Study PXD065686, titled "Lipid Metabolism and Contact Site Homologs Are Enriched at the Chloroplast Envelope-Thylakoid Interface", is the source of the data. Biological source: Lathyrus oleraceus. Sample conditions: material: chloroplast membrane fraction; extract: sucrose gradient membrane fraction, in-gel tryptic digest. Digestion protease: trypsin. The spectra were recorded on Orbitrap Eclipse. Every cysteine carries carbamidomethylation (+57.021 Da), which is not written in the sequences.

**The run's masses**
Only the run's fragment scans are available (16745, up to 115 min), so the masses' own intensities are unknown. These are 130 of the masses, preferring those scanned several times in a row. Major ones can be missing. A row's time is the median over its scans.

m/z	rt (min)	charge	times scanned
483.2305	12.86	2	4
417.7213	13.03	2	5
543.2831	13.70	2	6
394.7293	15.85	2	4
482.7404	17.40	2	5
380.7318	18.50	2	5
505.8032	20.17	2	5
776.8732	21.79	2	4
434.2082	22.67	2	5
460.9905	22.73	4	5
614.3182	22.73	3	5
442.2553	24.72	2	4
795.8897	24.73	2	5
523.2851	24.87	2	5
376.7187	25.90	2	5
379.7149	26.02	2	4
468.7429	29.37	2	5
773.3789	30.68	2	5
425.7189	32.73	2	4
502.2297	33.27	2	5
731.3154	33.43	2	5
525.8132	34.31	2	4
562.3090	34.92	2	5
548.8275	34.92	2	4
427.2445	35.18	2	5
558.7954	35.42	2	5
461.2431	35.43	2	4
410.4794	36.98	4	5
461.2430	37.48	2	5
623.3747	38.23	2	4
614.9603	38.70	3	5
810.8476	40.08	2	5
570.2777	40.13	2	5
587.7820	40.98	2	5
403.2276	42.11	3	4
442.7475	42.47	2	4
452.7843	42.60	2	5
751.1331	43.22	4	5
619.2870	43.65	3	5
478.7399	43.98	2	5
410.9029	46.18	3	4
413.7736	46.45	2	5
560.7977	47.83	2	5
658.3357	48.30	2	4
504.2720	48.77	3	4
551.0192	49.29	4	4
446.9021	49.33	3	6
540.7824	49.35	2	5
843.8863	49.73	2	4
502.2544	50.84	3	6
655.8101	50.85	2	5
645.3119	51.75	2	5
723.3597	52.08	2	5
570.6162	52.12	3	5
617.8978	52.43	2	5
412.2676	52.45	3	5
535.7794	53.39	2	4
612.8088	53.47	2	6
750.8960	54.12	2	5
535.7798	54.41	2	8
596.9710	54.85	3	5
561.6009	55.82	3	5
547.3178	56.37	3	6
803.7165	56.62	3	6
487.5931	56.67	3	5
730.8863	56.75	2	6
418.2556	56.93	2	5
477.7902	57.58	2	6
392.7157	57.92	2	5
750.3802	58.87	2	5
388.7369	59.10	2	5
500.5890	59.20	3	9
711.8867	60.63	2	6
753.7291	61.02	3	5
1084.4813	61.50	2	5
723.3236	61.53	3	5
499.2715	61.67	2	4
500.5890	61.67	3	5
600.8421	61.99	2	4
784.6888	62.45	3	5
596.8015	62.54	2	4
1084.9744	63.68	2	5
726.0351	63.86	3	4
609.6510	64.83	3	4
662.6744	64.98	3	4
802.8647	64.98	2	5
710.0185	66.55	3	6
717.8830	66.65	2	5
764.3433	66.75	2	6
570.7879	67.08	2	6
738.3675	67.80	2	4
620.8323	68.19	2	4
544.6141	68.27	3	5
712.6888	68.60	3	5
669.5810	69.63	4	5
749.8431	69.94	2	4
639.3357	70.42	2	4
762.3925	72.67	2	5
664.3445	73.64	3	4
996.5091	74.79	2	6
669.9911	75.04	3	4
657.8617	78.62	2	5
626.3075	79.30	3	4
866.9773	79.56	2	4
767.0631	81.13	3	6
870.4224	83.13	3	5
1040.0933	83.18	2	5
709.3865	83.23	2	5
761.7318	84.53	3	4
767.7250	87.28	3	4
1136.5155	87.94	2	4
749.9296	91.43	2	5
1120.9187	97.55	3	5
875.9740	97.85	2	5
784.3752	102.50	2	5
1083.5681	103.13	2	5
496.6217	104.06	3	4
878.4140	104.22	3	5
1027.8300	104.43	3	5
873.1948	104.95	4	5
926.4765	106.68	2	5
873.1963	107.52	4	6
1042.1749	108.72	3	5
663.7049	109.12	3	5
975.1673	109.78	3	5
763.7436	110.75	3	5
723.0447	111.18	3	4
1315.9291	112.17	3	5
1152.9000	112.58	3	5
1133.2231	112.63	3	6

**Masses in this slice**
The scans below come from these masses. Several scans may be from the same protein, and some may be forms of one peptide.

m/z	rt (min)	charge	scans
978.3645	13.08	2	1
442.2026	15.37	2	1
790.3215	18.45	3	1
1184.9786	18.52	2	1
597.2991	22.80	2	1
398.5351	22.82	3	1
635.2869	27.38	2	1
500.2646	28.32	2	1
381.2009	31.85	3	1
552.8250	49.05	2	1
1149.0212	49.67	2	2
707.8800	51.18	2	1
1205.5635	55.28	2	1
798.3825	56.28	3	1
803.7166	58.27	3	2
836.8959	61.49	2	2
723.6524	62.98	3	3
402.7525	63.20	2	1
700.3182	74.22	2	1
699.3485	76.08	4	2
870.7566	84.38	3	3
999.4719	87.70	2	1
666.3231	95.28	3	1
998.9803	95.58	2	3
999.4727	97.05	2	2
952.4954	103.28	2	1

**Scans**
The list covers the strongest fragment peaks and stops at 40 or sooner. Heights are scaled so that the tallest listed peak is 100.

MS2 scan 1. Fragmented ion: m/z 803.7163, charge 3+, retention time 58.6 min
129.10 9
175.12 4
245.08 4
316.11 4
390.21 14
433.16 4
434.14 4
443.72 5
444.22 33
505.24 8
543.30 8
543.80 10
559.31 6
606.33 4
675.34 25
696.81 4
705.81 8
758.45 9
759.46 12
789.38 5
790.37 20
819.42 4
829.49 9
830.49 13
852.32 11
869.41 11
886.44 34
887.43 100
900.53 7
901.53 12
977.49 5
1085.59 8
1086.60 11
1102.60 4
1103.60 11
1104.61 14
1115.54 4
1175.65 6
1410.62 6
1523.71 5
Fragment ions:
m/z 175.12: y1 +R
m/z 390.21: y4 +ASG
m/z 505.24: y5 +D
m/z 675.34: y7 +GL
m/z 789.38: y8 +N
m/z 886.44: y9 +P
m/z 443.72: y9 2+
m/z 559.31: b5
m/z 819.42: b7 +PY
m/z 977.49: b9 +GT
m/z 1410.62: b14
m/z 705.81: b14 2+
m/z 1523.71: b15 +L
m/z 869.41: y9-NH3
m/z 696.81: b14-H2O 2+
Best candidate: IKTDTPYGTGGGM[Oxidation]DLPNGLDASGR, probable

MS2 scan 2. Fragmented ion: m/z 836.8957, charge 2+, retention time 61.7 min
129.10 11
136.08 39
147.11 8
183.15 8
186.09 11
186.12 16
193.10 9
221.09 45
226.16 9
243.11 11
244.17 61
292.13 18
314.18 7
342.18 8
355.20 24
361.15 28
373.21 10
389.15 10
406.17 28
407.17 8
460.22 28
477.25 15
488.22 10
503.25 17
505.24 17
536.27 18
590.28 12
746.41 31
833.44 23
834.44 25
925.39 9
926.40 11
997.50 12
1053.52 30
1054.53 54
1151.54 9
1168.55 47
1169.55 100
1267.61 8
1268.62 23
Fragment ions:
m/z 147.11: y1 +K
m/z 244.17: y2 +P
m/z 373.21: y3 +E
m/z 536.27: y4 +Y
m/z 746.41: y6 +PI
m/z 833.44: y7 +S
m/z 1053.52: y9 +GY
m/z 1168.55: y10 +D
m/z 1267.61: y11 +V
m/z 221.09: b2 +YG
m/z 292.13: b3 +A
m/z 406.17: b4 +N
m/z 505.24: b5 +V
m/z 129.10: y1-H2O
m/z 226.16: y2-H2O
m/z 355.20: y3-H2O
m/z 389.15: b4-NH3
m/z 488.22: b5-NH3
m/z 193.10: a2
m/z 477.25: a5
m/z 186.09: internal-AN
m/z 243.11: internal-GAN
m/z 342.18: internal-GANV
m/z 503.25: internal-PIYE
m/z 136.08: Imm-Y
m/z 834.44: y7 isotope
Best candidate: YGANVDGYSPIYEPK, secure

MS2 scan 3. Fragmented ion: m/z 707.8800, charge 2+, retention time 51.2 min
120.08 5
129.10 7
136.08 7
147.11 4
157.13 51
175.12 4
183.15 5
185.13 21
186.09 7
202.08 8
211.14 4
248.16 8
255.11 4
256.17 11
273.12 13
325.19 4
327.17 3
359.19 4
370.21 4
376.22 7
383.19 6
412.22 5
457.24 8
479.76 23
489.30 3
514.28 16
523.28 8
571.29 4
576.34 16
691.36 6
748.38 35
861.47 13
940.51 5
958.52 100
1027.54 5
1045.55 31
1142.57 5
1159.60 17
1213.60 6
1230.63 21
Fragment ions:
m/z 147.11: y1 +K
m/z 248.16: y2 +T
m/z 376.22: y3 +Q
m/z 489.30: y4 +L
m/z 576.34: y5 +S
m/z 691.36: y6 +D
m/z 748.38: y7 +G
m/z 861.47: y8 +L
m/z 958.52: y9 +P
m/z 479.76: y9 2+
m/z 1045.55: y10 +S
m/z 523.28: y10 2+
m/z 1159.60: y11 +N
m/z 1230.63: y12 +A
m/z 185.13: b2 +AI
m/z 256.17: b3 +A
m/z 370.21: b4 +N
m/z 457.24: b5 +S
m/z 129.10: y1-H2O
m/z 359.19: y3-NH3
m/z 940.51: y9-H2O
m/z 1027.54: y10-H2O
m/z 514.28: y10-H2O 2+
m/z 1142.57: y11-NH3
m/z 571.29: y11-H2O 2+
m/z 1213.60: y12-NH3
m/z 157.13: a2
m/z 183.15: internal-PL-CO
m/z 186.09: internal-AN
m/z 202.08: internal-NS
m/z 211.14: internal-PL
m/z 255.11: internal-ANS-H2O
m/z 273.12: internal-ANS
m/z 383.19: internal-PLGD
m/z 412.22: internal-NSPL
Best candidate: AIANSPLGDSLQTK, secure

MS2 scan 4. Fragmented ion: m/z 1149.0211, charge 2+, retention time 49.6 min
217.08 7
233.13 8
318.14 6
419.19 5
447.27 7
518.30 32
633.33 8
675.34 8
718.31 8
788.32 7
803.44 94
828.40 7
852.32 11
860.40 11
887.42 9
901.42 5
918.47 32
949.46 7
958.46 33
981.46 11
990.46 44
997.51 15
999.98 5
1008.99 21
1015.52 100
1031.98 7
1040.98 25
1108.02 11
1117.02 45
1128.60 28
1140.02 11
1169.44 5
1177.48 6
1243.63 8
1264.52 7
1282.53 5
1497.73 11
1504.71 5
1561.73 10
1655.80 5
Fragment ions:
m/z 447.27: y4
m/z 518.30: y5 +A
m/z 633.33: y6 +D
m/z 803.44: y8 +GL
m/z 918.47: y9 +N[Deamidated]
m/z 1015.52: y10 +P
m/z 1128.60: y11 +L
m/z 1243.63: y12 +D
m/z 1504.71: y15 +GGM[Oxidation]
m/z 1561.73: y16 +G
m/z 860.40: y18 2+ +GT
m/z 990.46: y20 2+ +PY
m/z 1040.98: y21 2+ +T
m/z 217.08: b2 +TD
m/z 1169.44: b12
m/z 1282.53: b13 +L
m/z 997.51: y10-H2O
m/z 1497.73: y16-CH4SO
m/z 1655.80: y18-CH4SO
m/z 828.40: y18-CH4SO 2+
m/z 958.46: y20-CH4SO 2+
m/z 981.46: y20-H2O 2+
m/z 1008.99: y21-CH4SO 2+
m/z 1031.98: y21-H2O 2+
m/z 718.31: b7-H2O
m/z 1264.52: b13-H2O
m/z 1117.02: prec-CH4SO 2+
m/z 1140.02: prec-H2O 2+
m/z 419.19: internal-TPYG
Best candidate: TDTPYGTGGGM[Oxidation]DLPN[Deamidated]GLDASGRK, secure

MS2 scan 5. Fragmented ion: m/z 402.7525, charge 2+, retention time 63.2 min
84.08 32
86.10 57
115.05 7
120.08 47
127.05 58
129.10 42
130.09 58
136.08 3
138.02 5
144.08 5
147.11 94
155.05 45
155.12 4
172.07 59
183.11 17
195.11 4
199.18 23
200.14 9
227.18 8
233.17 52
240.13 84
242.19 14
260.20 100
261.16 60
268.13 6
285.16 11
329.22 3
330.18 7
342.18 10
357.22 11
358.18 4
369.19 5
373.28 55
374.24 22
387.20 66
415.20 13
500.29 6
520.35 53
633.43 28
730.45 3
Fragment ions:
m/z 147.11: y1 +K
m/z 260.20: y2 +L
m/z 373.28: y3 +I
m/z 520.35: y4 +F
m/z 633.43: y5 +L
m/z 374.24: y6 2+ +N
m/z 172.07: b2 +GN
m/z 285.16: b3 +L
m/z 129.10: y1-H2O
m/z 130.09: y1-NH3
m/z 242.19: y2-H2O
m/z 730.45: y6-NH3
m/z 155.05: b2-NH3
m/z 268.13: b3-NH3
m/z 415.20: b4-NH3
m/z 144.08: a2
m/z 199.18: internal-IL-CO
m/z 227.18: internal-IL
m/z 233.17: internal-LF-CO
m/z 261.16: internal-LF
m/z 84.08: Imm-K-NH3
m/z 86.10: Imm-L/I
m/z 120.08: Imm-F
Best candidate: GNLFILK, secure

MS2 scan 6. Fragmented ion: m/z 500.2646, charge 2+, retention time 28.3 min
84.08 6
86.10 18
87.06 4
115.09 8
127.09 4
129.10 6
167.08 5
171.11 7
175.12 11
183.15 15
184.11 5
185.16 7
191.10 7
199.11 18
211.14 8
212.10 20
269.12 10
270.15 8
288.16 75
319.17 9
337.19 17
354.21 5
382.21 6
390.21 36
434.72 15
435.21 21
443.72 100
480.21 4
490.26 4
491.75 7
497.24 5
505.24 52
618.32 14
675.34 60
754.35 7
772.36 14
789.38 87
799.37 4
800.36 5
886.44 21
Relative to scan 1, the neutral mass is about 1409.61 Da lighter. Shared peaks include scan 1's y1, y4, y5, y7, y8, y9 and y9 2+.
Fragment ions:
m/z 175.12: y1 +R
m/z 319.17: y3 +SG
m/z 390.21: y4 +A
m/z 505.24: y5 +D
m/z 618.32: y6 +L
m/z 675.34: y7 +G
m/z 789.38: y8 +N
m/z 886.44: y9 +P
m/z 443.72: y9 2+
m/z 211.14: b2 +LP
m/z 382.21: b4 +NG
m/z 772.36: y8-NH3
m/z 434.72: y9-H2O 2+
m/z 435.21: y9-NH3 2+
m/z 183.15: a2
m/z 354.21: a4
m/z 491.75: prec-NH3 2+
m/z 171.11: internal-GL
m/z 184.11: internal-PN-CO
m/z 212.10: internal-PN
m/z 269.12: internal-PNG
m/z 497.24: internal-PNGLD
m/z 86.10: Imm-L/I
m/z 87.06: Imm-N
Best candidate: LPNGLDASGR, secure

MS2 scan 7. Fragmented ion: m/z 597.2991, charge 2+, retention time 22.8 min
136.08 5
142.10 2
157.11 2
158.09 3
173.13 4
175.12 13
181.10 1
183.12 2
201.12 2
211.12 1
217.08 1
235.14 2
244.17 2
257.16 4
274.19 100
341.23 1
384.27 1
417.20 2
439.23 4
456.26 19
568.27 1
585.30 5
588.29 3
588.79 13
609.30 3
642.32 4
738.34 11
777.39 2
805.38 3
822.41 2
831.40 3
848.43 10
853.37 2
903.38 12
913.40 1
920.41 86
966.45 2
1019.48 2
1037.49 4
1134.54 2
Fragment ions:
m/z 175.12: y1 +R
m/z 274.19: y2 +V
m/z 609.30: y5 +GYD
m/z 738.34: y6 +E
m/z 853.37: y7 +D
m/z 966.45: y8 +L
m/z 1037.49: y9 +A
m/z 341.23: b3 +RAL
m/z 456.26: b4 +D
m/z 585.30: b5 +E
m/z 642.32: b6 +G
m/z 805.38: b7 +Y
m/z 920.41: b8 +D
m/z 1019.48: b9 +V
m/z 157.11: y1-H2O
m/z 158.09: y1-NH3
m/z 257.16: y2-NH3
m/z 211.12: b2-NH3
m/z 439.23: b4-NH3
m/z 568.27: b5-NH3
m/z 903.38: b8-NH3
m/z 777.39: a7
m/z 588.29: prec-H2O 2+
m/z 588.79: prec-NH3 2+
m/z 136.08: Imm-Y
Best candidate: RALDEGYDVR, secure

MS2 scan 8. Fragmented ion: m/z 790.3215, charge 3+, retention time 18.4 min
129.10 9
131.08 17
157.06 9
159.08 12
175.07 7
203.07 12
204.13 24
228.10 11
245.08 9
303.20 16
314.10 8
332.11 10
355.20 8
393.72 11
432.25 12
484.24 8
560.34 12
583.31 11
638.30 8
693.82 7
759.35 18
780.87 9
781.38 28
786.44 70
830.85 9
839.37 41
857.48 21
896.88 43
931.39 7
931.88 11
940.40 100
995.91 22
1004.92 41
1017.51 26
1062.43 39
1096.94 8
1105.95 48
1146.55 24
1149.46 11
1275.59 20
Fragment ions:
m/z 204.13: y2 +GK
m/z 303.20: y3 +V
m/z 432.25: y4 +E
m/z 560.34: y5 +K
m/z 786.44: y7 +PE
m/z 393.72: y7 2+
m/z 857.48: y8 +A
m/z 1017.51: y9 +C
m/z 1146.55: y10 +E
m/z 1275.59: y11 +E
m/z 638.30: y11 2+
m/z 759.35: y13 2+ +NQ
m/z 839.37: y14 2+ +C
m/z 896.88: y15 2+ +D
m/z 940.40: y16 2+ +S
m/z 1004.92: y17 2+ +E
m/z 1062.43: y18 2+ +D
m/z 1105.95: y19 2+ +S
m/z 1149.46: y20 2+ +S
m/z 159.08: b2 +AS
m/z 129.10: y1-H2O
m/z 693.82: y12-NH3 2+
m/z 830.85: y14-NH3 2+
m/z 931.39: y16-H2O 2+
m/z 931.88: y16-NH3 2+
m/z 995.91: y17-H2O 2+
m/z 1096.94: y19-H2O 2+
m/z 228.10: b3-H2O
m/z 131.08: a2
m/z 157.06: internal-SS-H2O
m/z 175.07: internal-SS
m/z 203.07: internal-SD
m/z 245.08: internal-DE
m/z 314.10: internal-SDE-H2O
m/z 332.11: internal-SDE
m/z 355.20: internal-PEK
m/z 484.24: internal-PEKE
m/z 583.31: internal-PEKEV
Best candidate: ASSDESDCNQEECAPEKEVGK, secure

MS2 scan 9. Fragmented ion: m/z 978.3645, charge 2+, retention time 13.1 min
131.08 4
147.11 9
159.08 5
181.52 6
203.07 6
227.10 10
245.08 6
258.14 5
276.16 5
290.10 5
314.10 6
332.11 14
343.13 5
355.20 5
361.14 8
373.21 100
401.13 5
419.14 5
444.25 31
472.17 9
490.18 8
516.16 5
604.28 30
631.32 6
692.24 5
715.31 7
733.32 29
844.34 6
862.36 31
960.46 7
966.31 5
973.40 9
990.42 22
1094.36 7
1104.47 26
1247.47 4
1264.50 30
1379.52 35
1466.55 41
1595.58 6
Compared with scan 8, the neutral mass is about 413.23 Da lighter. Recurring here: scan 8's b2. Moved by the same mass: scan 8's y5 to 147.11 (y1 here), y7 to 373.21 (y3 here), y8 to 444.25 (y4 here), y9 to 604.28 (y5 here), y10 to 733.32 (y6 here).
Fragment ions:
m/z 147.11: y1 +K
m/z 276.16: y2 +E
m/z 373.21: y3 +P
m/z 444.25: y4 +A
m/z 604.28: y5 +C
m/z 733.32: y6 +E
m/z 862.36: y7 +E
m/z 990.42: y8 +Q
m/z 1104.47: y9 +N
m/z 1264.50: y10 +C
m/z 1379.52: y11 +D
m/z 1466.55: y12 +S
m/z 1595.58: y13 +E
m/z 159.08: b2 +AS
m/z 361.14: b4 +SD
m/z 490.18: b5 +E
m/z 692.24: b7 +SD
m/z 966.31: b9 +CN
m/z 258.14: y2-H2O
m/z 355.20: y3-H2O
m/z 715.31: y6-H2O
m/z 973.40: y8-NH3
m/z 1247.47: y10-NH3
m/z 343.13: b4-H2O
m/z 472.17: b5-H2O
m/z 131.08: a2
m/z 203.07: internal-SD
m/z 227.10: internal-PE
m/z 245.08: internal-DE
m/z 290.10: internal-SSD
m/z 314.10: internal-SDE-H2O
m/z 332.11: internal-SDE
m/z 419.14: internal-SSDE
Best candidate: ASSDESDCNQEECAPEK, secure

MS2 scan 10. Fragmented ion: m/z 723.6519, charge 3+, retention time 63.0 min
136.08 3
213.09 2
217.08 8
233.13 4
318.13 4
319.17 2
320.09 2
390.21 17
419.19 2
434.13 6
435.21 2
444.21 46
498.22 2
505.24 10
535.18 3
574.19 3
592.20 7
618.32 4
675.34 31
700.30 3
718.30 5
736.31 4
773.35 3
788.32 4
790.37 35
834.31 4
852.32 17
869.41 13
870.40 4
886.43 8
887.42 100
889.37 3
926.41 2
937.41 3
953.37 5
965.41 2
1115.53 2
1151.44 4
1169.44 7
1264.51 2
Against scan 4, the neutral mass is about 128.09 Da lighter. Recurring here: scan 4's b2 and b12. Moved by the same mass: scan 4's y4 to 319.17 (y3 here), y5 to 390.21 (y4 here), y6 to 505.24 (y5 here), y8 to 675.34 (y7 here), y9 to 790.37 (y8 here).
Fragment ions:
m/z 319.17: y3 +SGR
m/z 390.21: y4 +A
m/z 505.24: y5 +D
m/z 618.32: y6 +L
m/z 675.34: y7 +G
m/z 790.37: y8 +N[Deamidated]
m/z 887.42: y9 +P
m/z 444.21: y9 2+
m/z 1115.53: y11 +DL
m/z 926.41: y19 2+
m/z 217.08: b2 +TD
m/z 318.13: b3 +T
m/z 736.31: b7
m/z 1169.44: b12
m/z 773.35: y8-NH3
m/z 869.41: y9-H2O
m/z 870.40: y9-NH3
m/z 435.21: y9-H2O 2+
m/z 718.30: b7-H2O
m/z 889.37: b10-H2O
m/z 1151.44: b12-H2O
m/z 1264.51: b13-H2O
m/z 213.09: internal-PN[Deamidated]
m/z 320.09: internal-GM[Oxidation]D
m/z 419.19: internal-TPYG
m/z 498.22: internal-PN[Deamidated]GLD
m/z 136.08: Imm-Y
Best candidate: TDTPYGTGGGM[Oxidation]DLPN[Deamidated]GLDASGR, secure

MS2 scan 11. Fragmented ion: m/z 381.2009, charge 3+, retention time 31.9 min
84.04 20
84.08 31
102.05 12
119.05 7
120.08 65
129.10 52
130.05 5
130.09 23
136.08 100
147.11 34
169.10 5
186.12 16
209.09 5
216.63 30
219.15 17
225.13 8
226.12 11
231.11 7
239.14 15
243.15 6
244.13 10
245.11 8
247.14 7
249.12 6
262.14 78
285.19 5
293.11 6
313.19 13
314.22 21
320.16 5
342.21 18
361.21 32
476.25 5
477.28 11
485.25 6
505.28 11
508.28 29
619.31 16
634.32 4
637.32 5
Fragment ions:
m/z 147.11: y1 +K
m/z 262.14: y2 +D
m/z 361.21: y3 +V
m/z 508.28: y4 +F
m/z 637.32: y5 +Q[Deamidated]
m/z 186.12: b2 +GK
m/z 243.15: b3 +G
m/z 342.21: b4 +V
m/z 505.28: b5 +Y
m/z 634.32: b6 +Q[Deamidated]
m/z 129.10: y1-H2O
m/z 130.09: y1-NH3
m/z 244.13: y2-H2O
m/z 245.11: y2-NH3
m/z 619.31: y5-H2O
m/z 169.10: b2-NH3
m/z 225.13: b3-H2O
m/z 226.12: b3-NH3
m/z 314.22: a4
m/z 477.28: a5
m/z 219.15: internal-FV-CO
m/z 247.14: internal-FV
m/z 285.19: internal-KGV
m/z 293.11: internal-YQ[Deamidated]
m/z 320.16: internal-GVY
m/z 84.08: Imm-K-NH3
m/z 120.08: Imm-F
m/z 136.08: Imm-Y
Best candidate: GKGVYQ[Deamidated]FVDK, secure

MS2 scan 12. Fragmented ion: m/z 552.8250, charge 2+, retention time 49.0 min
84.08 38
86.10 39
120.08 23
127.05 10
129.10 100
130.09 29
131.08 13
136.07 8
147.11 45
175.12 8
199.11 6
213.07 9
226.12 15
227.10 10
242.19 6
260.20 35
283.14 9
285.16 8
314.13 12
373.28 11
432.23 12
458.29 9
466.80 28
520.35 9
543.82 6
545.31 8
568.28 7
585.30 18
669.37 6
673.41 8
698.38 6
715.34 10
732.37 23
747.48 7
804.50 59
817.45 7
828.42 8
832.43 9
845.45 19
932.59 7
Compared with scan 5, this peptide measures about 300.15 Da heavier. Shared peaks include scan 5's y1, y2, y3 and y4. Shifted by that mass: that scan's b3 to 585.30 (b6 here).
Fragment ions:
m/z 147.11: y1 +K
m/z 260.20: y2 +L
m/z 373.28: y3 +I
m/z 520.35: y4 +F
m/z 747.48: y6 +NL
m/z 804.50: y7 +G
m/z 932.59: y8 +K
m/z 466.80: y8 2+
m/z 585.30: b6
m/z 732.37: b7 +F
m/z 845.45: b8 +I
m/z 129.10: y1-H2O
m/z 130.09: y1-NH3
m/z 242.19: y2-H2O
m/z 458.29: y8-NH3 2+
m/z 283.14: b3-H2O
m/z 568.28: b6-NH3
m/z 715.34: b7-NH3
m/z 828.42: b8-NH3
m/z 817.45: a8
m/z 543.82: prec-H2O 2+
m/z 285.16: internal-GNL
m/z 432.23: internal-GNLF
m/z 84.08: Imm-K-NH3
m/z 86.10: Imm-L/I
m/z 120.08: Imm-F
Best candidate: GDKGNLFILK, secure

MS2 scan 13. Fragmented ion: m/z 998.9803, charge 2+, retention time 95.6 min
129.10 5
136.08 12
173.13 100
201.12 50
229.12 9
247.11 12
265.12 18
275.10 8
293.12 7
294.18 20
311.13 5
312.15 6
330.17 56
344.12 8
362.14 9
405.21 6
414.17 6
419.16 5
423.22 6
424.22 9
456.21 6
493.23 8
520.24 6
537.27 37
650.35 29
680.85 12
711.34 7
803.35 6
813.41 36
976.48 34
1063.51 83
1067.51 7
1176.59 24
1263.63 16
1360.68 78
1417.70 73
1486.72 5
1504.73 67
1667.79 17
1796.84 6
Fragment ions:
m/z 294.18: y2 +FK
m/z 423.22: y3 +E
m/z 537.27: y4 +N
m/z 650.35: y5 +I
m/z 813.41: y6 +Y
m/z 976.48: y7 +Y
m/z 1063.51: y8 +S
m/z 1176.59: y9 +L
m/z 1263.63: y10 +S
m/z 1360.68: y11 +P
m/z 680.85: y11 2+
m/z 1417.70: y12 +G
m/z 1504.73: y13 +S
m/z 1667.79: y14 +Y
m/z 1796.84: y15 +E
m/z 201.12: b2 +TV
m/z 330.17: b3 +E
m/z 493.23: b4 +Y
m/z 129.10: y1-H2O
m/z 405.21: y3-H2O
m/z 520.24: y4-NH3
m/z 1486.72: y13-H2O
m/z 312.15: b3-H2O
m/z 803.35: b8-H2O
m/z 173.13: a2
m/z 229.12: internal-VE
m/z 265.12: internal-EY-CO
m/z 275.10: internal-EY-H2O
m/z 293.12: internal-EY
m/z 414.17: internal-SYY
m/z 711.34: internal-PSLSYY
m/z 136.08: Imm-Y
Best candidate: TVEYSGPSLSYYINEFK, secure

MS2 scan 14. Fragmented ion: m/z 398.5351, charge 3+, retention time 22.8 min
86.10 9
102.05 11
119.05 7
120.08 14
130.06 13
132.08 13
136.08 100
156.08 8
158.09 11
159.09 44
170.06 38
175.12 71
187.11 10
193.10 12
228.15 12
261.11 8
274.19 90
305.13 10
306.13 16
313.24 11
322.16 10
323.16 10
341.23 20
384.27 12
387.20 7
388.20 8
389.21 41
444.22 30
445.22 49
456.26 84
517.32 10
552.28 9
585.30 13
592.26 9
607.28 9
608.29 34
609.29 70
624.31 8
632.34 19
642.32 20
Same neutral mass as scan 7, in a different charge state and at about the same time. The peaks in common include scan 7's b3, b4, b5, b6, y1 and y2.
Fragment ions:
m/z 175.12: y1 +R
m/z 274.19: y2 +V
m/z 389.21: y3 +D
m/z 552.28: y4 +Y
m/z 228.15: b2 +RA
m/z 341.23: b3 +L
m/z 456.26: b4 +D
m/z 585.30: b5 +E
m/z 642.32: b6 +G
m/z 158.09: y1-NH3
m/z 624.31: b6-H2O
m/z 313.24: a3
m/z 86.10: Imm-L/I
m/z 102.05: Imm-E
m/z 136.08: Imm-Y
Best candidate: RALDEGYDVR, secure

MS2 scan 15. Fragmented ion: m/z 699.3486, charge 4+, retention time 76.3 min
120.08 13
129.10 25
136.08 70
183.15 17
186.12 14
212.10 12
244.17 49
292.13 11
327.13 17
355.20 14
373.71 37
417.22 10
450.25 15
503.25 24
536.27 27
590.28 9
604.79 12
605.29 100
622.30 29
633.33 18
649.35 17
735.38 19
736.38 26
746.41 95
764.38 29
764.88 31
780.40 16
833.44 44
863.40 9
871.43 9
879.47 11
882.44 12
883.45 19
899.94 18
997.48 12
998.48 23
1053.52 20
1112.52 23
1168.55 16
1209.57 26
Relative to scan 2, this peptide measures about 1121.59 Da heavier. The peaks in common include that scan's y2, y4, y6, y7, y9 and y10.
Fragment ions:
m/z 244.17: y2 +PK
m/z 536.27: y4 +YE
m/z 649.35: y5 +I
m/z 746.41: y6 +P
m/z 373.71: y6 2+
m/z 833.44: y7 +S
m/z 417.22: y7 2+
m/z 1053.52: y9 +GY
m/z 1168.55: y10 +D
m/z 186.12: b2 +GK
m/z 633.33: b6
m/z 780.40: b7 +F
m/z 879.47: b8 +V
m/z 764.38: b14 2+
m/z 871.43: b16 2+ +VD
m/z 899.94: b17 2+ +G
m/z 129.10: y1-H2O
m/z 355.20: y3-H2O
m/z 292.13: internal-YQ
m/z 503.25: internal-PIYE
m/z 120.08: Imm-F
m/z 136.08: Imm-Y
m/z 764.88: b14 2+ isotope
Best candidate: GKGVYQFVDKYGANVDGYSPIYEPK, secure

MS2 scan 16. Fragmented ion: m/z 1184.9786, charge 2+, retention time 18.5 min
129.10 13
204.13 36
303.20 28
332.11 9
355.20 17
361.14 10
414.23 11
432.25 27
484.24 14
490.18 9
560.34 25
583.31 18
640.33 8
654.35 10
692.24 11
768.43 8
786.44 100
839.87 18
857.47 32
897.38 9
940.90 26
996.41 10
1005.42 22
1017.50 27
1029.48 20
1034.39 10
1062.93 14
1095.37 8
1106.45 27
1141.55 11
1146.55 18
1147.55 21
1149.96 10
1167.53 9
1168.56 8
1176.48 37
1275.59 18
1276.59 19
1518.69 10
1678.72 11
Same neutral mass as scan 8, at another charge and at about the same time. The peaks in common include scan 8's y3, y4, y5, y7, y8, y9, y10 and y11.
Fragment ions:
m/z 204.13: y2 +GK
m/z 303.20: y3 +V
m/z 432.25: y4 +E
m/z 560.34: y5 +K
m/z 786.44: y7 +PE
m/z 857.47: y8 +A
m/z 1017.50: y9 +C
m/z 1146.55: y10 +E
m/z 1275.59: y11 +E
m/z 361.14: b4
m/z 490.18: b5 +E
m/z 692.24: b7 +SD
m/z 129.10: y1-H2O
m/z 414.23: y4-H2O
m/z 768.43: y7-H2O
m/z 1176.48: prec-NH3 2+
m/z 332.11: internal-SDE
m/z 355.20: internal-PEK
m/z 484.24: internal-PEKE
m/z 583.31: internal-PEKEV
m/z 640.33: internal-PEKEVG
m/z 1147.55: y10 isotope
m/z 1276.59: y11 isotope
Best candidate: ASSDESDCNQEECAPEKEVGK, secure

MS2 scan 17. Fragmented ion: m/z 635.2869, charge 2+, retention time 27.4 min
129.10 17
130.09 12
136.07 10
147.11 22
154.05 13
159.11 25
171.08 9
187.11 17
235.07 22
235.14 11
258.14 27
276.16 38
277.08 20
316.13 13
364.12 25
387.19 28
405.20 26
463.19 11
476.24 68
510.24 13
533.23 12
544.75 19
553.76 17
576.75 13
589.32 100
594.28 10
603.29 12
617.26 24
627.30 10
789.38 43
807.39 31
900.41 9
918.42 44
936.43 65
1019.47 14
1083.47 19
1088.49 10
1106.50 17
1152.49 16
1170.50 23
Fragment ions:
m/z 147.11: y1 +K
m/z 276.16: y2 +E
m/z 405.20: y3 +E
m/z 476.24: y4 +A
m/z 589.32: y5 +L
m/z 807.39: y6 +W[Dioxidation]
m/z 936.43: y7 +E
m/z 1083.47: y8 +M[Oxidation]
m/z 1170.50: y9 +S
m/z 187.11: b2 +VS
m/z 463.19: b4 +M[Oxidation]E
m/z 129.10: y1-H2O
m/z 130.09: y1-NH3
m/z 258.14: y2-H2O
m/z 387.19: y3-H2O
m/z 789.38: y6-H2O
m/z 918.42: y7-H2O
m/z 1019.47: y8-CH4SO
m/z 533.23: y8-H2O 2+
m/z 1106.50: y9-CH4SO
m/z 1152.49: y9-H2O
m/z 576.75: y9-H2O 2+
m/z 316.13: b3-H2O
m/z 617.26: b5-CH4SO
m/z 159.11: a2
m/z 603.29: prec-CH4SO 2+
m/z 235.07: internal-SM[Oxidation]
m/z 277.08: internal-M[Oxidation]E
m/z 364.12: internal-SM[Oxidation]E
Best candidate: VSM[Oxidation]EW[Dioxidation]LAEEK, probable

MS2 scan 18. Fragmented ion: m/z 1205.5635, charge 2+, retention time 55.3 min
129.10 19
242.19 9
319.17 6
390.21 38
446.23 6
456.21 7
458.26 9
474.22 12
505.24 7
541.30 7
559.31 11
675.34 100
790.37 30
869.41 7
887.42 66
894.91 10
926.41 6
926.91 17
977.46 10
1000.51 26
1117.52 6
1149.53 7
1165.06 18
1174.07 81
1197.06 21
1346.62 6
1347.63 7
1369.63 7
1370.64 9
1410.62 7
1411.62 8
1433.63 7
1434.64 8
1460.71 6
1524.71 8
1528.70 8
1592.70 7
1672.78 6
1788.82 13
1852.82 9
Relative to scan 1, the neutral mass is about 0.99 Da heavier. Recurring here: scan 1's b5, b14, y4, y5 and y7. Shifted by that mass: scan 1's y8 to 790.37, y9 to 887.42.
Fragment ions:
m/z 319.17: y3 +SGR
m/z 390.21: y4 +A
m/z 505.24: y5 +D
m/z 675.34: y7 +GL
m/z 790.37: y8 +N[Deamidated]
m/z 887.42: y9 +P
m/z 1000.51: y10 +L
m/z 1433.63: y15
m/z 926.41: y19 2+
m/z 242.19: b2 +IK
m/z 458.26: b4 +TD
m/z 559.31: b5 +T
m/z 1410.62: b14
m/z 869.41: y9-H2O
m/z 1369.63: y15-CH4SO
m/z 541.30: b5-H2O
m/z 1346.62: b14-CH4SO
m/z 1197.06: prec-NH3 2+
m/z 446.23: internal-KTDT
m/z 1347.63: b14-CH4SO isotope
m/z 1370.64: y15-CH4SO isotope
m/z 1411.62: b14 isotope
m/z 1434.64: y15 isotope
Best candidate: IKTDTPYGTGGGM[Oxidation]DLPN[Deamidated]GLDASGR, probable

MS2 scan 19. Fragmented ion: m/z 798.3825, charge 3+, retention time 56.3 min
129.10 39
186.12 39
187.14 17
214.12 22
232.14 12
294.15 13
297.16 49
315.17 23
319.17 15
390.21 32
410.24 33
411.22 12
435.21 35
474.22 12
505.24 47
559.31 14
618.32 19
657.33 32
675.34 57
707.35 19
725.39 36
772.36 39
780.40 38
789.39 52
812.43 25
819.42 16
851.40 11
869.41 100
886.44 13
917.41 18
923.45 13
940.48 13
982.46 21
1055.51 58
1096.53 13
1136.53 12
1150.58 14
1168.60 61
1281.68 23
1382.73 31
Compared with scan 1, the neutral mass is about 16.00 Da lighter. Shared peaks include scan 1's b5, b7, y4, y5, y7, y8 and y9.
Fragment ions:
m/z 232.14: y2 +GR
m/z 319.17: y3 +S
m/z 390.21: y4 +A
m/z 505.24: y5 +D
m/z 618.32: y6 +L
m/z 675.34: y7 +G
m/z 789.39: y8 +N
m/z 886.44: y9 +P
m/z 559.31: b5
m/z 819.42: b7 +PY
m/z 657.33: y7-H2O
m/z 772.36: y8-NH3
m/z 435.21: y9-NH3 2+
m/z 1096.53: y11-H2O
Best candidate: IKTDTPYGTGGGMDLPNGLDASGR, probable

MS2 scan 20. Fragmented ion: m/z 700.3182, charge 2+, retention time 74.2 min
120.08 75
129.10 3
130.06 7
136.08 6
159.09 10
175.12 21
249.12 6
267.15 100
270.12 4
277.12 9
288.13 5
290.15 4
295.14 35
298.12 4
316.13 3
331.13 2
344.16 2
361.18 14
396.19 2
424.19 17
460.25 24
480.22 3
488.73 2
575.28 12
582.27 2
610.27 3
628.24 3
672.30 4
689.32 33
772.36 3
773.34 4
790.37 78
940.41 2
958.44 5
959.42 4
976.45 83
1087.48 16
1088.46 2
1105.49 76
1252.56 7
Fragment ions:
m/z 175.12: y1 +R
m/z 290.15: y2 +D
m/z 361.18: y3 +A
m/z 460.25: y4 +V
m/z 575.28: y5 +D
m/z 689.32: y6 +N
m/z 790.37: y7 +T
m/z 976.45: y8 +W
m/z 488.73: y8 2+
m/z 1105.49: y9 +E
m/z 1252.56: y10 +F
m/z 295.14: b2 +FF
m/z 424.19: b3 +E
m/z 610.27: b4 +W
m/z 344.16: y3-NH3
m/z 672.30: y6-NH3
m/z 772.36: y7-H2O
m/z 773.34: y7-NH3
m/z 958.44: y8-H2O
m/z 959.42: y8-NH3
m/z 480.22: y8-NH3 2+
m/z 1087.48: y9-H2O
m/z 1088.46: y9-NH3
m/z 267.15: a2
m/z 396.19: a3
m/z 582.27: a4
m/z 249.12: internal-FE-CO
m/z 270.12: internal-WT-H2O
m/z 277.12: internal-FE
m/z 288.13: internal-WT
m/z 298.12: internal-EW-H2O
m/z 316.13: internal-EW
m/z 331.13: internal-TND
m/z 120.08: Imm-F
m/z 159.09: Imm-W
Best candidate: FFEWTNDVADR, secure

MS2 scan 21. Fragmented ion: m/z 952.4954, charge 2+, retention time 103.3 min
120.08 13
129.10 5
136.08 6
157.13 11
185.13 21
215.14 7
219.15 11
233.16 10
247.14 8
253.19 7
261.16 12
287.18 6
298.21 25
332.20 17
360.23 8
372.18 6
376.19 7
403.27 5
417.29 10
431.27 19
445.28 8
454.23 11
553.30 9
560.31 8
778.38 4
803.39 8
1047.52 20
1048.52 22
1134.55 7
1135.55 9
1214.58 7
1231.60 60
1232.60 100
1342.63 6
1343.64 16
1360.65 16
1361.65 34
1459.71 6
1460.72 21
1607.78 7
Fragment ions:
m/z 454.23: y4
m/z 553.30: y5 +V
m/z 803.39: y7 +SY
m/z 1047.52: y9 +PF
m/z 1134.55: y10 +S
m/z 1231.60: y11 +P
m/z 1360.65: y12 +E
m/z 1459.71: y13 +V
m/z 185.13: b2 +IA
m/z 298.21: b3 +L
m/z 445.28: b4 +F
m/z 129.10: y1-H2O
m/z 1214.58: y11-NH3
m/z 1342.63: y12-H2O
m/z 157.13: a2
m/z 417.29: a4
m/z 219.15: internal-FV-CO
m/z 233.16: internal-LF-CO
m/z 247.14: internal-FV
m/z 261.16: internal-LF
m/z 332.20: internal-ALF
m/z 360.23: internal-LFV
m/z 376.19: internal-FVE
m/z 431.27: internal-ALFV
m/z 120.08: Imm-F
m/z 136.08: Imm-Y
m/z 1048.52: y9 isotope
m/z 1135.55: y10 isotope
Best candidate: IALFVEPSPFSYVSGYK, secure

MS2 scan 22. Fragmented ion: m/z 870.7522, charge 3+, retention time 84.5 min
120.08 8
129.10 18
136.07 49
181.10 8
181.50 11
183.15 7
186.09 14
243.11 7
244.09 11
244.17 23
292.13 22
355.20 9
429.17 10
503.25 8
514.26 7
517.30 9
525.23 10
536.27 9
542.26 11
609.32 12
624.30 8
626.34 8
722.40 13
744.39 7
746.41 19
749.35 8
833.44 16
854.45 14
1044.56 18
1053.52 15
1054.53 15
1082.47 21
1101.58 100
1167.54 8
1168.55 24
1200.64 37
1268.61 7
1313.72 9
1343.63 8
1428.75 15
Compared with scan 15, this peptide measures about 184.13 Da lighter. The peaks in common include scan 15's y2, y4, y6, y7, y9 and y10.
Fragment ions:
m/z 244.17: y2 +PK
m/z 536.27: y4 +YE
m/z 746.41: y6 +PI
m/z 833.44: y7 +S
m/z 1053.52: y9 +GY
m/z 1168.55: y10 +D
m/z 1343.63: b12
m/z 355.20: y3-H2O
m/z 1268.61: y22-NH3 2+
m/z 542.26: b9-NH3 2+
m/z 129.10: a2
m/z 244.09: internal-GAN[Deamidated]
m/z 292.13: internal-YGA
m/z 503.25: internal-PIYE
m/z 120.08: Imm-F
m/z 136.07: Imm-Y
m/z 1054.53: y9 isotope
Best candidate: GVYQFVDKYGAN[Deamidated]VDGYSPIYEPK, uncertain; GVYQ[Deamidated]FVDKYGANVDGYSPIYEPK, outside chance
The peaks do not settle the modification site.

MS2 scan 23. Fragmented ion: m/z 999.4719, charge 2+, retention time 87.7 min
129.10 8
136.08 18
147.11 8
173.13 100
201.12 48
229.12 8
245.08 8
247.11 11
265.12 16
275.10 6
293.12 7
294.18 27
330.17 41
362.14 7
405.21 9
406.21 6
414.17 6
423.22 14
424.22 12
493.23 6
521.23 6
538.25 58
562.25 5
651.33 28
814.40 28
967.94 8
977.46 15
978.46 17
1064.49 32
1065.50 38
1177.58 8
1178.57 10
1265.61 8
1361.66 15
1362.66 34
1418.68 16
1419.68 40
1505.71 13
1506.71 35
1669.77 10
Relative to scan 13, the neutral mass is about 0.98 Da heavier. Recurring here: that scan's b2, b3, b4, y2 and y3. Shifted by that mass: that scan's y4 to 538.25, y5 to 651.33, y6 to 814.40, y7 to 977.46, y8 to 1064.49.
Fragment ions:
m/z 147.11: y1 +K
m/z 294.18: y2 +F
m/z 423.22: y3 +E
m/z 538.25: y4 +N[Deamidated]
m/z 651.33: y5 +I
m/z 814.40: y6 +Y
m/z 977.46: y7 +Y
m/z 1064.49: y8 +S
m/z 1177.58: y9 +L
m/z 1361.66: y11 +PS
m/z 1418.68: y12 +G
m/z 1505.71: y13 +S
m/z 201.12: b2 +TV
m/z 330.17: b3 +E
m/z 493.23: b4 +Y
m/z 129.10: y1-H2O
m/z 405.21: y3-H2O
m/z 521.23: y4-NH3
m/z 562.25: b5-H2O
m/z 173.13: a2
m/z 229.12: internal-VE
m/z 245.08: internal-N[Deamidated]E
m/z 414.17: internal-SYY
m/z 136.08: Imm-Y
m/z 978.46: y7 isotope
m/z 1065.50: y8 isotope
m/z 1178.57: y9 isotope
Best candidate: TVEYSGPSLSYYIN[Deamidated]EFK, secure

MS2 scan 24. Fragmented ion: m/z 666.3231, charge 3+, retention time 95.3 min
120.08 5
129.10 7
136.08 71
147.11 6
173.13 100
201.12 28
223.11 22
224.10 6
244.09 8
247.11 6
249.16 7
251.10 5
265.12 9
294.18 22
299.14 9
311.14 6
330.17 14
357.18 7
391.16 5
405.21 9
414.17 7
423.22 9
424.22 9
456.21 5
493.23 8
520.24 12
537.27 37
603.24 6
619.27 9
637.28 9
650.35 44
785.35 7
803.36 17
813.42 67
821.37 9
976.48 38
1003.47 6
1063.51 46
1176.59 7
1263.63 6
Same neutral mass as scan 13, at another charge and at about the same time. Recurring here: that scan's y3, y4, y5, y6, y7, y8, y9 and y10.
Fragment ions:
m/z 147.11: y1 +K
m/z 294.18: y2 +F
m/z 423.22: y3 +E
m/z 537.27: y4 +N
m/z 650.35: y5 +I
m/z 813.42: y6 +Y
m/z 976.48: y7 +Y
m/z 1063.51: y8 +S
m/z 1176.59: y9 +L
m/z 1263.63: y10 +S
m/z 201.12: b2 +TV
m/z 330.17: b3 +E
m/z 493.23: b4 +Y
m/z 637.28: b6 +SG
m/z 821.37: b8 +PS
m/z 129.10: y1-H2O
m/z 405.21: y3-H2O
m/z 520.24: y4-NH3
m/z 619.27: b6-H2O
m/z 803.36: b8-H2O
m/z 1003.47: b10-H2O
m/z 173.13: a2
m/z 223.11: internal-YS-CO
m/z 244.09: internal-NE
m/z 251.10: internal-YS
m/z 357.18: internal-INE
m/z 391.16: internal-NEF
m/z 414.17: internal-SYY
m/z 120.08: Imm-F
m/z 136.08: Imm-Y
Best candidate: TVEYSGPSLSYYINEFK, secure

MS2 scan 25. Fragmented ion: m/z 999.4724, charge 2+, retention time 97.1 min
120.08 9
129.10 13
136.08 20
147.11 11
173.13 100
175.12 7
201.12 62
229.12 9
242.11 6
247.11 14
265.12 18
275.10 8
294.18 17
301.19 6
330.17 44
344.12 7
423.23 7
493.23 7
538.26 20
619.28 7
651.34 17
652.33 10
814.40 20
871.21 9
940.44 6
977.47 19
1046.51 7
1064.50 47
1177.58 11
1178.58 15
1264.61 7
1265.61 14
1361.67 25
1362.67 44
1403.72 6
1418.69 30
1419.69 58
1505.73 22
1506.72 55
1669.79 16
Same precursor as scan 23, but 9 min later. Recurring here: scan 23's y5, y6, y7, y8, y9, y11, y12 and y13.
Fragment ions:
m/z 147.11: y1 +K
m/z 294.18: y2 +F
m/z 423.23: y3 +E
m/z 538.26: y4 +N[Deamidated]
m/z 651.34: y5 +I
m/z 814.40: y6 +Y
m/z 977.47: y7 +Y
m/z 1064.50: y8 +S
m/z 1177.58: y9 +L
m/z 1264.61: y10 +S
m/z 1361.67: y11 +P
m/z 1418.69: y12 +G
m/z 1505.73: y13 +S
m/z 201.12: b2 +TV
m/z 330.17: b3 +E
m/z 493.23: b4 +Y
m/z 129.10: y1-H2O
m/z 940.44: y16-NH3 2+
m/z 619.28: b6-H2O
m/z 173.13: a2
m/z 229.12: internal-VE
m/z 242.11: internal-SGP
m/z 120.08: Imm-F
m/z 136.08: Imm-Y
m/z 1178.58: y9 isotope
Best candidate: TVEYSGPSLSYYIN[Deamidated]EFK, secure

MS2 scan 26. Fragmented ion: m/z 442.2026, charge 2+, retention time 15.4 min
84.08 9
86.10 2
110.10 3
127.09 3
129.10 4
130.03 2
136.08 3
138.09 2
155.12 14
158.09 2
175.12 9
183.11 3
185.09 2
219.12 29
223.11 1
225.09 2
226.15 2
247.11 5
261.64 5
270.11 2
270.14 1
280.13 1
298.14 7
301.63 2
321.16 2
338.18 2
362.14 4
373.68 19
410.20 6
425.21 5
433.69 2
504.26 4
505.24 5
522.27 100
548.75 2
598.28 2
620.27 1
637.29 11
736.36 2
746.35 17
Fragment ions:
m/z 175.12: y1 +R
m/z 338.18: y2 +Y
m/z 425.21: y3 +S
m/z 522.27: y4 +P
m/z 261.64: y4 2+
m/z 637.29: y5 +D
m/z 736.36: y6 +V
m/z 247.11: b2 +M[Oxidation]V
m/z 362.14: b3 +D
m/z 158.09: y1-NH3
m/z 321.16: y2-NH3
m/z 504.26: y4-H2O
m/z 505.24: y4-NH3
m/z 620.27: y5-NH3
m/z 183.11: b2-CH4SO
m/z 298.14: b3-CH4SO
m/z 219.12: a2
m/z 410.20: prec-CH4SO 2+
m/z 433.69: prec-NH3 2+
m/z 185.09: internal-PS
m/z 136.08: Imm-Y
Best candidate: M[Oxidation]VDPSYR, secure

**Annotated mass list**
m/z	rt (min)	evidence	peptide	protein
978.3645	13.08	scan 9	ASSDESDCNQEECAPEK	Uncharacterized protein (A0A9D4WYN2)
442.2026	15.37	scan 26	M[Oxidation]VDPSYR	Plastid-lipid-associated protein 4 (A0A9D5BRU4)
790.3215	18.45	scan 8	ASSDESDCNQEECAPEKEVGK	Uncharacterized protein (A0A9D4WYN2)
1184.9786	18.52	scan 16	ASSDESDCNQEECAPEKEVGK	Uncharacterized protein (A0A9D4WYN2)
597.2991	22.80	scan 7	RALDEGYDVR	NmrA-like domain-containing protein (A0A9D4WIR4)
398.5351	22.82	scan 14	RALDEGYDVR	NmrA-like domain-containing protein (A0A9D4WIR4)
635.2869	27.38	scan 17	VSM[Oxidation]EW[Dioxidation]LAEEK	Uncharacterized protein (A0A9D4WYN2)
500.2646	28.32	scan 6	LPNGLDASGR	Photosystem II 10 kDa polypeptide, chloroplastic (A0A9D5BDU1)
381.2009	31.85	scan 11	GKGVYQ[Deamidated]FVDK	Photosystem II 10 kDa polypeptide, chloroplastic (A0A9D5BDU1)
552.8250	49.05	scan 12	GDKGNLFILK	Plastid-lipid-associated protein 4 (A0A9D5BRU4)
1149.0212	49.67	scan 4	TDTPYGTGGGM[Oxidation]DLPN[Deamidated]GLDASGRK	Photosystem II 10 kDa polypeptide, chloroplastic (A0A9D5BDU1)
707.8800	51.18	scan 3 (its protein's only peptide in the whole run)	AIANSPLGDSLQTK	Chlorophyll a-b binding protein, chloroplastic (A0A9D4W139) (rests on one peptide)
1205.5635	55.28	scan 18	IKTDTPYGTGGGM[Oxidation]DLPN[Deamidated]GLDASGR	Photosystem II 10 kDa polypeptide, chloroplastic (A0A9D5BDU1)
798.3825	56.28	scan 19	IKTDTPYGTGGGMDLPNGLDASGR	Photosystem II 10 kDa polypeptide, chloroplastic (A0A9D5BDU1)
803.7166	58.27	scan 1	IKTDTPYGTGGGM[Oxidation]DLPNGLDASGR	Photosystem II 10 kDa polypeptide, chloroplastic (A0A9D5BDU1)
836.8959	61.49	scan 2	YGANVDGYSPIYEPK	Photosystem II 10 kDa polypeptide, chloroplastic (A0A9D5BDU1)
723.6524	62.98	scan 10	TDTPYGTGGGM[Oxidation]DLPN[Deamidated]GLDASGR	Photosystem II 10 kDa polypeptide, chloroplastic (A0A9D5BDU1)
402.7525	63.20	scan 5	GNLFILK	Plastid-lipid-associated protein 4 (A0A9D5BRU4)
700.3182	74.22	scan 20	FFEWTNDVADR	NmrA-like domain-containing protein (A0A9D4WIR4)
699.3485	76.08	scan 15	GKGVYQFVDKYGANVDGYSPIYEPK	Photosystem II 10 kDa polypeptide, chloroplastic (A0A9D5BDU1)
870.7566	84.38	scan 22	GVYQFVDKYGAN[Deamidated]VDGYSPIYEPK (uncertain)	Photosystem II 10 kDa polypeptide, chloroplastic (A0A9D5BDU1), if the peptide is right
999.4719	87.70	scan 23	TVEYSGPSLSYYIN[Deamidated]EFK	Uncharacterized protein (A0A9D4WYN2)
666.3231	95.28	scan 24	TVEYSGPSLSYYINEFK	Uncharacterized protein (A0A9D4WYN2)
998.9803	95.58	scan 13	TVEYSGPSLSYYINEFK	Uncharacterized protein (A0A9D4WYN2)
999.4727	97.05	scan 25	TVEYSGPSLSYYIN[Deamidated]EFK	Uncharacterized protein (A0A9D4WYN2)
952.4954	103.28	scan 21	IALFVEPSPFSYVSGYK	Sulfoquinovosyl transferase sqd2 (A0A9D4VZ11)

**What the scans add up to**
- Scans 1, 2, 4, 6, 10, 11, 15, 18 and 19: 7 peptides of Photosystem II 10 kDa polypeptide, chloroplastic (KIW84_010153, A0A9D5BDU1). These scans cover residues 43-67 and 70-94 of its 210 residues. Scan 22 may belong here too.
- Scans 5, 12 and 26: 3 peptides of Plastid-lipid-associated protein 4 (KIW84_015819, A0A9D5BRU4). These scans cover residues 226-242 of its 245 residues.
- Scans 7, 14 and 20: 2 peptides of NmrA-like domain-containing protein (KIW84_050015, A0A9D4WIR4). These scans cover residues 92-101 and 316-326 of its 389 residues.
- Scans 8, 9, 13, 16, 17, 23, 24 and 25: 4 peptides of Uncharacterized protein (KIW84_056192, A0A9D4WYN2). These scans cover residues 40-70 and 160-176 of its 326 residues.